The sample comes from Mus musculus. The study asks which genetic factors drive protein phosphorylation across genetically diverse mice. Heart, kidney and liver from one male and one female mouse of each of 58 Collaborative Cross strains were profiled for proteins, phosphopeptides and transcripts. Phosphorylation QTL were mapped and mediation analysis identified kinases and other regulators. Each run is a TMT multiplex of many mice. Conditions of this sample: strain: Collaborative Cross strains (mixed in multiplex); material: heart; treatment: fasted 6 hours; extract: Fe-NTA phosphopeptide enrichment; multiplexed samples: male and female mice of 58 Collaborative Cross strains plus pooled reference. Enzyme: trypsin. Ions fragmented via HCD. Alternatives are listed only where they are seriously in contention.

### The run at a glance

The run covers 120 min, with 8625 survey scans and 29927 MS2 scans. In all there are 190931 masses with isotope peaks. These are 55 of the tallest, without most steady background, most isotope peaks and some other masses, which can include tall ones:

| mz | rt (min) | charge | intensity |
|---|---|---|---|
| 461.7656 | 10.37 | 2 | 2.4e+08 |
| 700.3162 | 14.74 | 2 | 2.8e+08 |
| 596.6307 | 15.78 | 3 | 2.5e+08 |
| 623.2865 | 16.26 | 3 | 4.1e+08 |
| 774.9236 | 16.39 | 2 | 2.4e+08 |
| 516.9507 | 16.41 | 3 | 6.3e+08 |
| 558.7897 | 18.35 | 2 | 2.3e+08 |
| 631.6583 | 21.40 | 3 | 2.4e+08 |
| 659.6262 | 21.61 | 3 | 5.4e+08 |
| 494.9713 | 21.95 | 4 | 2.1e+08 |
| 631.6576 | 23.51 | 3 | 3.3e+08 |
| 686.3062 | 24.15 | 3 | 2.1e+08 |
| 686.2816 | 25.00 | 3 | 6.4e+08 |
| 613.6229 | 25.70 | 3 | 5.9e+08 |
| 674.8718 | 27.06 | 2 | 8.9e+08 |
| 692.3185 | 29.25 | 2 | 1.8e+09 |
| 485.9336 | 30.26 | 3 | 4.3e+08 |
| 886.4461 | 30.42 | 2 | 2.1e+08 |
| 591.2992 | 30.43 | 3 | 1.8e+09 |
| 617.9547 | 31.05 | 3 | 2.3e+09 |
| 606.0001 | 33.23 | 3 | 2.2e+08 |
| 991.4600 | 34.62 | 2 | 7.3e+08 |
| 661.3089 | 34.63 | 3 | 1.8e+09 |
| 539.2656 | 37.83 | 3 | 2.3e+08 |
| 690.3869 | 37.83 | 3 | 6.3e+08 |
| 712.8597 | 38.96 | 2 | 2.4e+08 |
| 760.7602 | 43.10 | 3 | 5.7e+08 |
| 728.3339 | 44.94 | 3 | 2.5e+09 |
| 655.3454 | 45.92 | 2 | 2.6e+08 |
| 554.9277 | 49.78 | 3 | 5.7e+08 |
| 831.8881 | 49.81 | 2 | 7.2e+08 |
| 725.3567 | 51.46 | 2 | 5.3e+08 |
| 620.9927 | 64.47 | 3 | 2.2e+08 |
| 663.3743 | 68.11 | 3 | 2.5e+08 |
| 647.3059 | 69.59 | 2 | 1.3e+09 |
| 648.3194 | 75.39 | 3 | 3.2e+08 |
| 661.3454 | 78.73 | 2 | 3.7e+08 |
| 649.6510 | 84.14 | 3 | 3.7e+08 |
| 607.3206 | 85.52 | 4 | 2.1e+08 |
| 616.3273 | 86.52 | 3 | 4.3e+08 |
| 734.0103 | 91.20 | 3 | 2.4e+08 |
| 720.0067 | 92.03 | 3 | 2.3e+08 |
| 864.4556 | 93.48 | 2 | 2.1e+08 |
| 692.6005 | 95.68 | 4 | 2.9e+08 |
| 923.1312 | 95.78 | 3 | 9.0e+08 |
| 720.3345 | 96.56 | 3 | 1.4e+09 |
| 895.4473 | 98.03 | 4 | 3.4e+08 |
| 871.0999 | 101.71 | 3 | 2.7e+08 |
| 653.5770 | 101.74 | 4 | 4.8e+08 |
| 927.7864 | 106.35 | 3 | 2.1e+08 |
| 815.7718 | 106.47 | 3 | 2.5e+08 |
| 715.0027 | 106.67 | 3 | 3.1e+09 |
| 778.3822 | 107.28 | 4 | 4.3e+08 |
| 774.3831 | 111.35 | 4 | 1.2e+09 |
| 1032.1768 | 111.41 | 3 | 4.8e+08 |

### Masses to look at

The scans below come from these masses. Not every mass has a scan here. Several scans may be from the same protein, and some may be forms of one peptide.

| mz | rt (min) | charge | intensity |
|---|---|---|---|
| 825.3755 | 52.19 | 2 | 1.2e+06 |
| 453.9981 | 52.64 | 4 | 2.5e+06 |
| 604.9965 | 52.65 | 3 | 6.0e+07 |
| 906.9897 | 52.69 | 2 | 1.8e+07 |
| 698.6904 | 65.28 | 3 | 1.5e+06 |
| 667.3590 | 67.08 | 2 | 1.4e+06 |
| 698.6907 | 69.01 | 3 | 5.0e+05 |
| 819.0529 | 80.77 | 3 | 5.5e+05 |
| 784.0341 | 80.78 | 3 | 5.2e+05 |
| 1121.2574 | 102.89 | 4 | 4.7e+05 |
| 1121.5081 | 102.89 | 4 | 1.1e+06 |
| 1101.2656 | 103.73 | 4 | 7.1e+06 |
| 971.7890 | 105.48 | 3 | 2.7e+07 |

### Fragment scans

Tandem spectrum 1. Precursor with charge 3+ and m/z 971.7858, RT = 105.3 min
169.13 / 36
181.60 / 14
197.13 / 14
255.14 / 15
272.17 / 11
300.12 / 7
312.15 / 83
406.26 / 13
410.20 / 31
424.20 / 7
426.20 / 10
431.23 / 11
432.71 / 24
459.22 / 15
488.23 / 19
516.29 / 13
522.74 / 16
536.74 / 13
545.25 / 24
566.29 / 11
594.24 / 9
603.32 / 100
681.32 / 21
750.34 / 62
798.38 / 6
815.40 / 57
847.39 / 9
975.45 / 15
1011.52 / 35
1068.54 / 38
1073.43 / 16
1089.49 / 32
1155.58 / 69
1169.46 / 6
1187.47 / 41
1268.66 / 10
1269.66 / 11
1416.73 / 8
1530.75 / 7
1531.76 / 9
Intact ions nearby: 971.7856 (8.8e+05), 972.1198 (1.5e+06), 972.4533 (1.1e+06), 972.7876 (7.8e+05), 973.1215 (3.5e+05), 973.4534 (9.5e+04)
Sequences that fit:
#1 [TMTpro]-TC[Carbamidomethyl]DS[Phospho]PQNPVDFISGPVPDSPFPR [0.99]
Protein: Ubiquitin carboxyl-terminal hydrolase 10 (Usp10, P52479)
Annotation:
m/z 272.17: y(2)
m/z 516.29: y(4)
m/z 603.32: y(5)
m/z 815.40: y(7)
m/z 1011.52: y(9)
m/z 1068.54: y(10)
m/z 1155.58: y(11)
m/z 1268.66: y(12)
m/z 1530.75: y(14)
m/z 406.26: b(1)
m/z 566.29: b(2)
m/z 681.32: b(3)
m/z 1073.43: b(6)
m/z 1187.47: b(7)
m/z 255.14: y(2)-NH3
m/z 798.38: y(7)-NH3
m/z 750.34: b(4)-H3PO4
m/z 847.39: b(5)-H3PO4
m/z 975.45: b(6)-H3PO4
m/z 1089.49: b(7)-H3PO4
m/z 1169.46: b(7)-H2O
m/z 169.13: PV-CO internal
m/z 197.13: PV internal
m/z 300.12: PDS internal
m/z 312.15: PVD internal
m/z 426.20: NPVD internal
m/z 459.22: PVDF internal
m/z 1269.66: y(12) isotope
m/z 1531.76: y(14) isotope

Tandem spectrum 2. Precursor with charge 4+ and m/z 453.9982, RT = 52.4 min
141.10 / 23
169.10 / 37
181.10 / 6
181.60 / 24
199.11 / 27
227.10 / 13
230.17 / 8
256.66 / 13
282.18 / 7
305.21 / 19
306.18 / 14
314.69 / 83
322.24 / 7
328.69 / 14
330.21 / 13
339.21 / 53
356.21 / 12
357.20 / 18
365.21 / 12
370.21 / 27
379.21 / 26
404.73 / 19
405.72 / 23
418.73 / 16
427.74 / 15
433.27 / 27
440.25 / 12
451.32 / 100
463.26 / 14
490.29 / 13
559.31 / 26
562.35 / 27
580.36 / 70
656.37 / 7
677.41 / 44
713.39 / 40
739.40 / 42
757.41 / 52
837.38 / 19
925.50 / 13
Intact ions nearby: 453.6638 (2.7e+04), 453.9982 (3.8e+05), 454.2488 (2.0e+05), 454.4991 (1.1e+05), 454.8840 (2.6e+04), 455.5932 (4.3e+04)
Sequences that fit:
#1 [TMTpro]-QGS[Phospho]PTPALPEK[TMTpro] [0.99]
Protein: Tensin-1 (Tns1, E9Q0S6)
Annotation:
m/z 451.32: y(1)
m/z 580.36: y(2)
m/z 677.41: y(3)
m/z 339.21: y(3)^2+
m/z 433.27: b(1)
m/z 490.29: b(2)
m/z 562.35: y(2)-H2O
m/z 330.21: y(3)-H2O^2+
m/z 559.31: b(3)-H3PO4
m/z 656.37: b(4)-H3PO4
m/z 757.41: b(5)-H3PO4
m/z 837.38: b(5)-H2O
m/z 925.50: b(7)-H3PO4
m/z 141.10: PA-CO internal
m/z 169.10: PA internal
m/z 181.10: PT-H2O internal
m/z 199.11: PT internal
m/z 227.10: PE internal
m/z 282.18: PAL internal
m/z 305.21: intact tag

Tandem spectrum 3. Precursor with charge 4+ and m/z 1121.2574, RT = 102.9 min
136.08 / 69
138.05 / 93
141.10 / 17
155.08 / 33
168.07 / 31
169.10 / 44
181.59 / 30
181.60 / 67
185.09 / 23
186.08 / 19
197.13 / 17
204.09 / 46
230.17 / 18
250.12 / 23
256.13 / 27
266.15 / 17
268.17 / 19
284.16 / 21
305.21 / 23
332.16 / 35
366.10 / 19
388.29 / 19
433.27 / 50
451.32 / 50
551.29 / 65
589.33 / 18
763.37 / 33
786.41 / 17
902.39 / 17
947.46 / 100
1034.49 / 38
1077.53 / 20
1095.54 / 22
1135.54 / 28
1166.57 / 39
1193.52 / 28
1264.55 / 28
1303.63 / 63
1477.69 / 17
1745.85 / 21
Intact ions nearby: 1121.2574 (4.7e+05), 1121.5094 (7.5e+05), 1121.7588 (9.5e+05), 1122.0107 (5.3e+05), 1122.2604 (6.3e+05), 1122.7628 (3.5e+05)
Sequences that fit:
#1 [TMTpro]-QSS[Phospho]ASGYQAPSTPSFPVS[Phospho]PAYYPGLSSPATSPSPDSAAFR [0.15]
#2 [TMTpro]-QS[Phospho]SASGYQAPSTPSFPVS[Phospho]PAYYPGLSSPATSPSPDSAAFR [0.15]
#3 [TMTpro]-QSS[Phospho]ASGYQAPST[Phospho]PSFPVSPAYYPGLSSPATSPSPDSAAFR [0.10]
#4 [TMTpro]-QS[Phospho]SASGYQAPST[Phospho]PSFPVSPAYYPGLSSPATSPSPDSAAFR [0.10]
Protein: Tensin-1 (Tns1, E9Q0S6), if the peptide is right
Annotation (best match):
m/z 551.29: y(5)
m/z 763.37: y(7)
m/z 947.46: y(9)
m/z 1034.49: y(10)
m/z 1135.54: y(11)
m/z 1303.63: y(13)
m/z 1477.69: y(15)
m/z 433.27: b(1)
m/z 902.39: b(6)
m/z 1193.52: b(8)
m/z 1264.55: b(9)
m/z 589.33: b(3)-H3PO4
m/z 1095.54: b(8)-H3PO4
m/z 1166.57: b(9)-H3PO4
m/z 141.10: AP-CO internal
m/z 155.08: PG internal
m/z 169.10: AP internal
m/z 185.09: PS internal
m/z 197.13: PV internal
m/z 256.13: APS internal
m/z 268.17: PGL internal
m/z 332.16: PSF internal
m/z 136.08: immonium Y
m/z 305.21: intact tag

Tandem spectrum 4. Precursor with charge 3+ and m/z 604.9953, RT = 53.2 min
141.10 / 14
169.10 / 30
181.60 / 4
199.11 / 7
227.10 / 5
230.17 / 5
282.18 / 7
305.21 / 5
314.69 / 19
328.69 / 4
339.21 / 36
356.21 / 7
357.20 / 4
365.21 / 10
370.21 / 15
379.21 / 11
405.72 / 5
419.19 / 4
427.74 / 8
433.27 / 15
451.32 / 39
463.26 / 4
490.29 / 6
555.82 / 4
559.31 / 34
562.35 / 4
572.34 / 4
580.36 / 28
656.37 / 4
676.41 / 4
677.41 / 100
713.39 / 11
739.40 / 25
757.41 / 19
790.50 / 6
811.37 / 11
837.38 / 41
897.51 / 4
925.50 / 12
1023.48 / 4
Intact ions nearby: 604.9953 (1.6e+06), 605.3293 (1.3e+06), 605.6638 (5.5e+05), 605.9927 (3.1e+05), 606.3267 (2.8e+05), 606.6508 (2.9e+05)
Same neutral mass as scan 2, in a different charge state. The peaks in common include scan 2's b(1), b(2), y(1), y(2), y(3) and y(3)^2+.
Sequences that fit:
#1 [TMTpro]-QGS[Phospho]PTPALPEK[TMTpro] [0.99]
Protein: Tensin-1 (Tns1, E9Q0S6)
Annotation:
m/z 451.32: y(1)
m/z 580.36: y(2)
m/z 677.41: y(3)
m/z 339.21: y(3)^2+
m/z 790.50: y(4)
m/z 433.27: b(1)
m/z 490.29: b(2)
m/z 1023.48: b(7)
m/z 562.35: y(2)-H2O
m/z 559.31: b(3)-H3PO4
m/z 656.37: b(4)-H3PO4
m/z 757.41: b(5)-H3PO4
m/z 837.38: b(5)-H2O
m/z 925.50: b(7)-H3PO4
m/z 572.34: precursor-H3PO4^3+
m/z 141.10: PA-CO internal
m/z 169.10: PA internal
m/z 199.11: PT internal
m/z 227.10: PE internal
m/z 282.18: PAL internal
m/z 305.21: intact tag

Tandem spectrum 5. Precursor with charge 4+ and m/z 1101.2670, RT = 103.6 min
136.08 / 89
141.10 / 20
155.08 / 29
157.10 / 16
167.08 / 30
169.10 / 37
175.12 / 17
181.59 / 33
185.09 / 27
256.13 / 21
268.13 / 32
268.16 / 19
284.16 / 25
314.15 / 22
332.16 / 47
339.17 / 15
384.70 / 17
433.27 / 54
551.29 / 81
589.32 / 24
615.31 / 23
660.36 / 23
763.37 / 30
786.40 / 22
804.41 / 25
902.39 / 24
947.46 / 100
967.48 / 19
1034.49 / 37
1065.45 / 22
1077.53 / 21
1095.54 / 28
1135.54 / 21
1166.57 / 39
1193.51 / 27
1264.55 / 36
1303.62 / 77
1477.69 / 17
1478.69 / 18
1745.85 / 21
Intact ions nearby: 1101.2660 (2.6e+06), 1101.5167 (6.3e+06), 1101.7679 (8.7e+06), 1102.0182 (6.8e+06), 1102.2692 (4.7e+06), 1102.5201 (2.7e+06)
Sequences that fit:
#1 [TMTpro]-QSS[Phospho]ASGYQAPSTPSFPVSPAYYPGLSSPATSPSPDSAAFR [0.45]
#2 [TMTpro]-QS[Phospho]SASGYQAPSTPSFPVSPAYYPGLSSPATSPSPDSAAFR [0.40]
#3 [TMTpro]-QSSAS[Phospho]GYQAPSTPSFPVSPAYYPGLSSPATSPSPDSAAFR [0.05]
Protein: Tensin-1 (Tns1, E9Q0S6)
Annotation (best match):
m/z 175.12: y(1)
m/z 551.29: y(5)
m/z 763.37: y(7)
m/z 947.46: y(9)
m/z 1034.49: y(10)
m/z 1135.54: y(11)
m/z 1303.62: y(13)
m/z 1477.69: y(15)
m/z 433.27: b(1)
m/z 902.39: b(6)
m/z 1065.45: b(7)
m/z 1193.51: b(8)
m/z 1264.55: b(9)
m/z 589.32: b(3)-H3PO4
m/z 660.36: b(4)-H3PO4
m/z 804.41: b(6)-H3PO4
m/z 967.48: b(7)-H3PO4
m/z 1095.54: b(8)-H3PO4
m/z 1166.57: b(9)-H3PO4
m/z 141.10: AP-CO internal
m/z 155.08: PG internal
m/z 157.10: PS-CO internal
m/z 167.08: PS-H2O internal
m/z 169.10: AP internal
m/z 185.09: PS internal
m/z 256.13: APS internal
m/z 268.16: PGL internal
m/z 284.16: PVS internal
m/z 314.15: PSF-H2O internal
m/z 332.16: PSF internal
m/z 615.31: PSFPVS internal
m/z 136.08: immonium Y
m/z 1478.69: y(15) isotope

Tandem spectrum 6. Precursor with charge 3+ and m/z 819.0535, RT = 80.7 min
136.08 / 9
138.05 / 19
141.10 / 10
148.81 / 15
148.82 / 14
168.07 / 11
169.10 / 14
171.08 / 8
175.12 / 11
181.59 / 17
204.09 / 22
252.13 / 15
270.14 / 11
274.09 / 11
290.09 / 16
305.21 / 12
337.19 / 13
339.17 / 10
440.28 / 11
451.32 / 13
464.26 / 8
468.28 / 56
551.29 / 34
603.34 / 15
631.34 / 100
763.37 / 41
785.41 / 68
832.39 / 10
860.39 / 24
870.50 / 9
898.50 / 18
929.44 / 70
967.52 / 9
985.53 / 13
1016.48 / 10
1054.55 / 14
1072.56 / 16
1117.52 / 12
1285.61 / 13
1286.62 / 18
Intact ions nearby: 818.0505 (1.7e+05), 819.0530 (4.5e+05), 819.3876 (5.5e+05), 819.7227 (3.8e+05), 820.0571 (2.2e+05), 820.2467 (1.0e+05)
Sequences that fit:
#1 [TMTpro]-YYPGLSSPATSPS[Phospho]PDSAAFR [0.98]
Protein: Tensin-1 (Tns1, E9Q0S6)
Annotation:
m/z 175.12: y(1)
m/z 464.26: y(4)
m/z 551.29: y(5)
m/z 763.37: y(7)
m/z 468.28: b(1)
m/z 631.34: b(2)
m/z 785.41: b(4)
m/z 898.50: b(5)
m/z 985.53: b(6)
m/z 1072.56: b(7)
m/z 832.39: y(8)-H3PO4
m/z 929.44: y(9)-H3PO4
m/z 1016.48: y(10)-H3PO4
m/z 1117.52: y(11)-H3PO4
m/z 1285.61: y(13)-H3PO4
m/z 967.52: b(6)-H2O
m/z 1054.55: b(7)-H2O
m/z 440.28: a(1)
m/z 603.34: a(2)
m/z 870.50: a(5)
m/z 141.10: PA-CO internal
m/z 169.10: PA internal
m/z 252.13: PAT-H2O internal
m/z 270.14: PAT internal
m/z 136.08: immonium Y
m/z 305.21: intact tag
m/z 1286.62: y(13)-H3PO4 isotope

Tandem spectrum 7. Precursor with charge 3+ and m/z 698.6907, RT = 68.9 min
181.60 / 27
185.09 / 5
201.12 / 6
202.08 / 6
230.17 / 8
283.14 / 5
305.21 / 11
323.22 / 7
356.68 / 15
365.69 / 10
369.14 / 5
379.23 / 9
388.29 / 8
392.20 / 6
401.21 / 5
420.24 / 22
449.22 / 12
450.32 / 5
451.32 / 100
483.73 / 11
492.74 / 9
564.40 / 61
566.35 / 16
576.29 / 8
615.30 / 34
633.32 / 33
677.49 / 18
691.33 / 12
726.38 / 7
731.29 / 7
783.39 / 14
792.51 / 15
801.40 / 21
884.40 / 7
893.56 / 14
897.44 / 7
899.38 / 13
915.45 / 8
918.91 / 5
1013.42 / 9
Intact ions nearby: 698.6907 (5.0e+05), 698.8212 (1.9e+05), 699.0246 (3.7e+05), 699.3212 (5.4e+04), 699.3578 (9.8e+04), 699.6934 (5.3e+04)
Sequences that fit:
#1 [TMTpro]-DSS[Phospho]GPANSTTDLLK[TMTpro] [0.55]
#2 [TMTpro]-DS[Phospho]SGPANSTTDLLK[TMTpro] [0.40]
Protein: Tensin-1 (Tns1, E9Q0S6)
Annotation (best match):
m/z 451.32: y(1)
m/z 564.40: y(2)
m/z 677.49: y(3)
m/z 792.51: y(4)
m/z 893.56: y(5)
m/z 420.24: b(1)
m/z 731.29: b(4)
m/z 899.38: b(6)
m/z 1013.42: b(7)
m/z 576.29: b(3)-H3PO4
m/z 633.32: b(4)-H3PO4
m/z 801.40: b(6)-H3PO4
m/z 915.45: b(7)-H3PO4
m/z 202.08: NS internal
m/z 283.14: PAN internal
m/z 305.21: intact tag

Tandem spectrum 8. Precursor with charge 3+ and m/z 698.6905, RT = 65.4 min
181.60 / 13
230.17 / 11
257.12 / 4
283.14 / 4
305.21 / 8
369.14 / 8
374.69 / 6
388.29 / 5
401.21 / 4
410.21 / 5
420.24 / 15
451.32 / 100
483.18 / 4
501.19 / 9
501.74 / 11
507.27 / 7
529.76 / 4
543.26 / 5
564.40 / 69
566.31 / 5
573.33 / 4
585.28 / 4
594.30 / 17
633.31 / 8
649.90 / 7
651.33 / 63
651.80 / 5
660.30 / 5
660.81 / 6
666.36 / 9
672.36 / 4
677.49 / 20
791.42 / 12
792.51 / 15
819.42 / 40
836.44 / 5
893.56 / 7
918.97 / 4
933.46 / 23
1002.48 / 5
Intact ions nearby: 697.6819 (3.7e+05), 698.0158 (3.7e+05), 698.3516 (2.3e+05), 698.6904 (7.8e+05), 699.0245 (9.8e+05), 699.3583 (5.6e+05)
Sequences that fit:
#1 [TMTpro]-DSSGPANS[Phospho]TTDLLK[TMTpro] [0.95]
Protein: Tensin-1 (Tns1, E9Q0S6)
Annotation:
m/z 451.32: y(1)
m/z 564.40: y(2)
m/z 677.49: y(3)
m/z 792.51: y(4)
m/z 893.56: y(5)
m/z 420.24: b(1)
m/z 507.27: b(2)
m/z 594.30: b(3)
m/z 651.33: b(4)
m/z 819.42: b(6)
m/z 933.46: b(7)
m/z 633.31: b(4)-H2O
m/z 1002.48: b(8)-H3PO4
m/z 566.31: a(3)
m/z 791.42: a(6)
m/z 283.14: PAN internal
m/z 305.21: intact tag

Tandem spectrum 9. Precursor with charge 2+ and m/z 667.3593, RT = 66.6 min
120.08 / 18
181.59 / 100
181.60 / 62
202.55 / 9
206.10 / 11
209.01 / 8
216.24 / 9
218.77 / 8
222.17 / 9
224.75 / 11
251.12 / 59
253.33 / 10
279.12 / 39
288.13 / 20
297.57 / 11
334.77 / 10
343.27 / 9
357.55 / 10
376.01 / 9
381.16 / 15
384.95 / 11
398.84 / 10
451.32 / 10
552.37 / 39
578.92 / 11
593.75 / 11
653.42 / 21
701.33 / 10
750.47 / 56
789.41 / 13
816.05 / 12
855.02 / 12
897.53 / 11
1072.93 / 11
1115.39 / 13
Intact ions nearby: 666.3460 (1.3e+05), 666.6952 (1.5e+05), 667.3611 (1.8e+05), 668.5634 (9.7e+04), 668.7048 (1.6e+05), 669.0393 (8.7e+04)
Sequences that fit:
#1 [Acetyl]-MFIFGSGTK[TMTpro] [0.25]
Protein: Immunoglobulin lambda joining 3 (Iglj3, A0A0G2JDG5), if the peptide is right
Annotation:
m/z 451.32: y(1)
m/z 552.37: y(2)
m/z 120.08: immonium F

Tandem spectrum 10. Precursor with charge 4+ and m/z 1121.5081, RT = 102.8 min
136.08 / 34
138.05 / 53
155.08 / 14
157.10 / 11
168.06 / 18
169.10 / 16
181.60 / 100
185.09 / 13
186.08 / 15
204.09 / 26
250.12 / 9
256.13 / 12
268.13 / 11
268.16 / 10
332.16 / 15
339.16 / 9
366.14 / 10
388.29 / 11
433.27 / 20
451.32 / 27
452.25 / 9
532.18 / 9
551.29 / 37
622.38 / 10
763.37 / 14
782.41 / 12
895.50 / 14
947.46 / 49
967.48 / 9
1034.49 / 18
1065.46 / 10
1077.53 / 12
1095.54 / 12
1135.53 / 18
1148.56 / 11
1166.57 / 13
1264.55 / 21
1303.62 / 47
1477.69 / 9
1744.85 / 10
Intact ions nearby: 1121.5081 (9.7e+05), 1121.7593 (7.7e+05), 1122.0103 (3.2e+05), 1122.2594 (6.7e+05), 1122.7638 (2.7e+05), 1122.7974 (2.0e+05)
Sequences that fit:
#1 [TMTpro]-QSS[Phospho]ASGYQAPSTPSFPVS[Phospho]PAYYPGLSSPATSPSPDSAAFR via the M+1 peak [0.15]
#2 [TMTpro]-QS[Phospho]SASGYQAPSTPSFPVS[Phospho]PAYYPGLSSPATSPSPDSAAFR via the M+1 peak [0.15]
#3 [TMTpro]-QSSAS[Phospho]GYQAPSTPSFPVS[Phospho]PAYYPGLSSPATSPSPDSAAFR via the M+1 peak [0.15]
#4 [TMTpro]-QSS[Phospho]ASGYQAPST[Phospho]PSFPVSPAYYPGLSSPATSPSPDSAAFR via the M+1 peak [0.05]
Protein: Tensin-1 (Tns1, E9Q0S6), if the peptide is right
Annotation (best match):
m/z 551.29: y(5)
m/z 763.37: y(7)
m/z 947.46: y(9)
m/z 1034.49: y(10)
m/z 1135.53: y(11)
m/z 1303.62: y(13)
m/z 1477.69: y(15)
m/z 1744.85: y(18)
m/z 433.27: b(1)
m/z 1065.46: b(7)
m/z 1264.55: b(9)
m/z 967.48: b(7)-H3PO4
m/z 1095.54: b(8)-H3PO4
m/z 1166.57: b(9)-H3PO4
m/z 155.08: PG internal
m/z 157.10: PS-CO internal
m/z 169.10: AP internal
m/z 185.09: PS internal
m/z 256.13: APS internal
m/z 268.16: PGL internal
m/z 332.16: PSF internal
m/z 136.08: immonium Y

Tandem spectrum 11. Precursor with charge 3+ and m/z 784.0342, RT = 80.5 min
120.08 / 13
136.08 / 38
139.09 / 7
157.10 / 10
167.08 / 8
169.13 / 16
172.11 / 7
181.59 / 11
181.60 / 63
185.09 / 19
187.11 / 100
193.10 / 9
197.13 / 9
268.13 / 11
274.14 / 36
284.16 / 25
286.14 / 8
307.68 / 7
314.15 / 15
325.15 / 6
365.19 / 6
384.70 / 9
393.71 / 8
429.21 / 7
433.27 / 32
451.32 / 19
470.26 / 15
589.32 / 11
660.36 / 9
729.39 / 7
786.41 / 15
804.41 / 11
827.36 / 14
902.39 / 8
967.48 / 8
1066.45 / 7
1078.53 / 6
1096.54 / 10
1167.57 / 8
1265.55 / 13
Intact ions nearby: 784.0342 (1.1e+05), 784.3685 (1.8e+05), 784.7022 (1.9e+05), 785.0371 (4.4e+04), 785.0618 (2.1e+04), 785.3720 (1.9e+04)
Sequences that fit:
#1 [TMTpro]-QSS[Phospho]ASGYQAPSTPSFPVSPA [0.50]
#2 [TMTpro]-QS[Phospho]SASGYQAPSTPSFPVSPA [0.30]
#3 [TMTpro]-QSSAS[Phospho]GYQAPSTPSFPVSPA [0.05]
Protein: Tensin-1 (Tns1, E9Q0S6)
Annotation (best match):
m/z 187.11: y(2)
m/z 274.14: y(3)
m/z 470.26: y(5)
m/z 433.27: b(1)
m/z 902.39: b(6)
m/z 589.32: b(3)-H3PO4
m/z 660.36: b(4)-H3PO4
m/z 827.36: b(5)-H2O
m/z 804.41: b(6)-H3PO4
m/z 967.48: b(7)-H3PO4
m/z 157.10: PS-CO internal
m/z 167.08: PS-H2O internal
m/z 169.13: PV-CO internal
m/z 185.09: PS internal
m/z 197.13: PV internal
m/z 268.13: PST-H2O internal
m/z 284.16: PVS internal
m/z 286.14: PST internal
m/z 429.21: PSFP internal
m/z 120.08: immonium F
m/z 136.08: immonium Y

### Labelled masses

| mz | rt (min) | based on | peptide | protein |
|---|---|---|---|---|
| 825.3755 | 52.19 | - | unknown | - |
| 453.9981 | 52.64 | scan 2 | [TMTpro]-QGS[Phospho]PTPALPEK[TMTpro] | Tns1 |
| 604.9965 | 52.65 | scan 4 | [TMTpro]-QGS[Phospho]PTPALPEK[TMTpro] | Tns1 |
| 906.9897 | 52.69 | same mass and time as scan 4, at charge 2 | [TMTpro]-QGS[Phospho]PTPALPEK[TMTpro] | Tns1 |
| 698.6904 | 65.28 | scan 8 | [TMTpro]-DSSGPANS[Phospho]TTDLLK[TMTpro] | Tns1 |
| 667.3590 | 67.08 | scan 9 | [Acetyl]-MFIFGSGTK[TMTpro] (only a guess) | Iglj3, if the peptide is right |
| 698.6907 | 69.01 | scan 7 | [TMTpro]-DSS[Phospho]GPANSTTDLLK[TMTpro] (site uncertain) | Tns1 |
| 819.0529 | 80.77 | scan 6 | [TMTpro]-YYPGLSSPATSPS[Phospho]PDSAAFR | Tns1 |
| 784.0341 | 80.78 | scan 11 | [TMTpro]-QSS[Phospho]ASGYQAPSTPSFPVSPA (site uncertain) | Tns1 |
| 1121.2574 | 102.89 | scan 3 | [TMTpro]-QSS[Phospho]ASGYQAPSTPSFPVS[Phospho]PAYYPGLSSPATSPSPDSAAFR (only a guess) | Tns1, if the peptide is right |
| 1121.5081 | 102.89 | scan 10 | [TMTpro]-QSS[Phospho]ASGYQAPSTPSFPVS[Phospho]PAYYPGLSSPATSPSPDSAAFR via the M+1 peak (only a guess) | Tns1, if the peptide is right |
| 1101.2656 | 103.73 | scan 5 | [TMTpro]-QSS[Phospho]ASGYQAPSTPSFPVSPAYYPGLSSPATSPSPDSAAFR (site uncertain) | Tns1 |
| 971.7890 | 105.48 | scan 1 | [TMTpro]-TC[Carbamidomethyl]DS[Phospho]PQNPVDFISGPVPDSPFPR | Usp10 |

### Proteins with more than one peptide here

- Scans 2, 4, 5, 6, 7, 8 and 11: 5 peptides of Tensin-1 (Tns1, E9Q0S6). These scans cover residues 1493-1543 and 1734-1747 of its 1888 residues. Scans 3 and 10 may belong here too.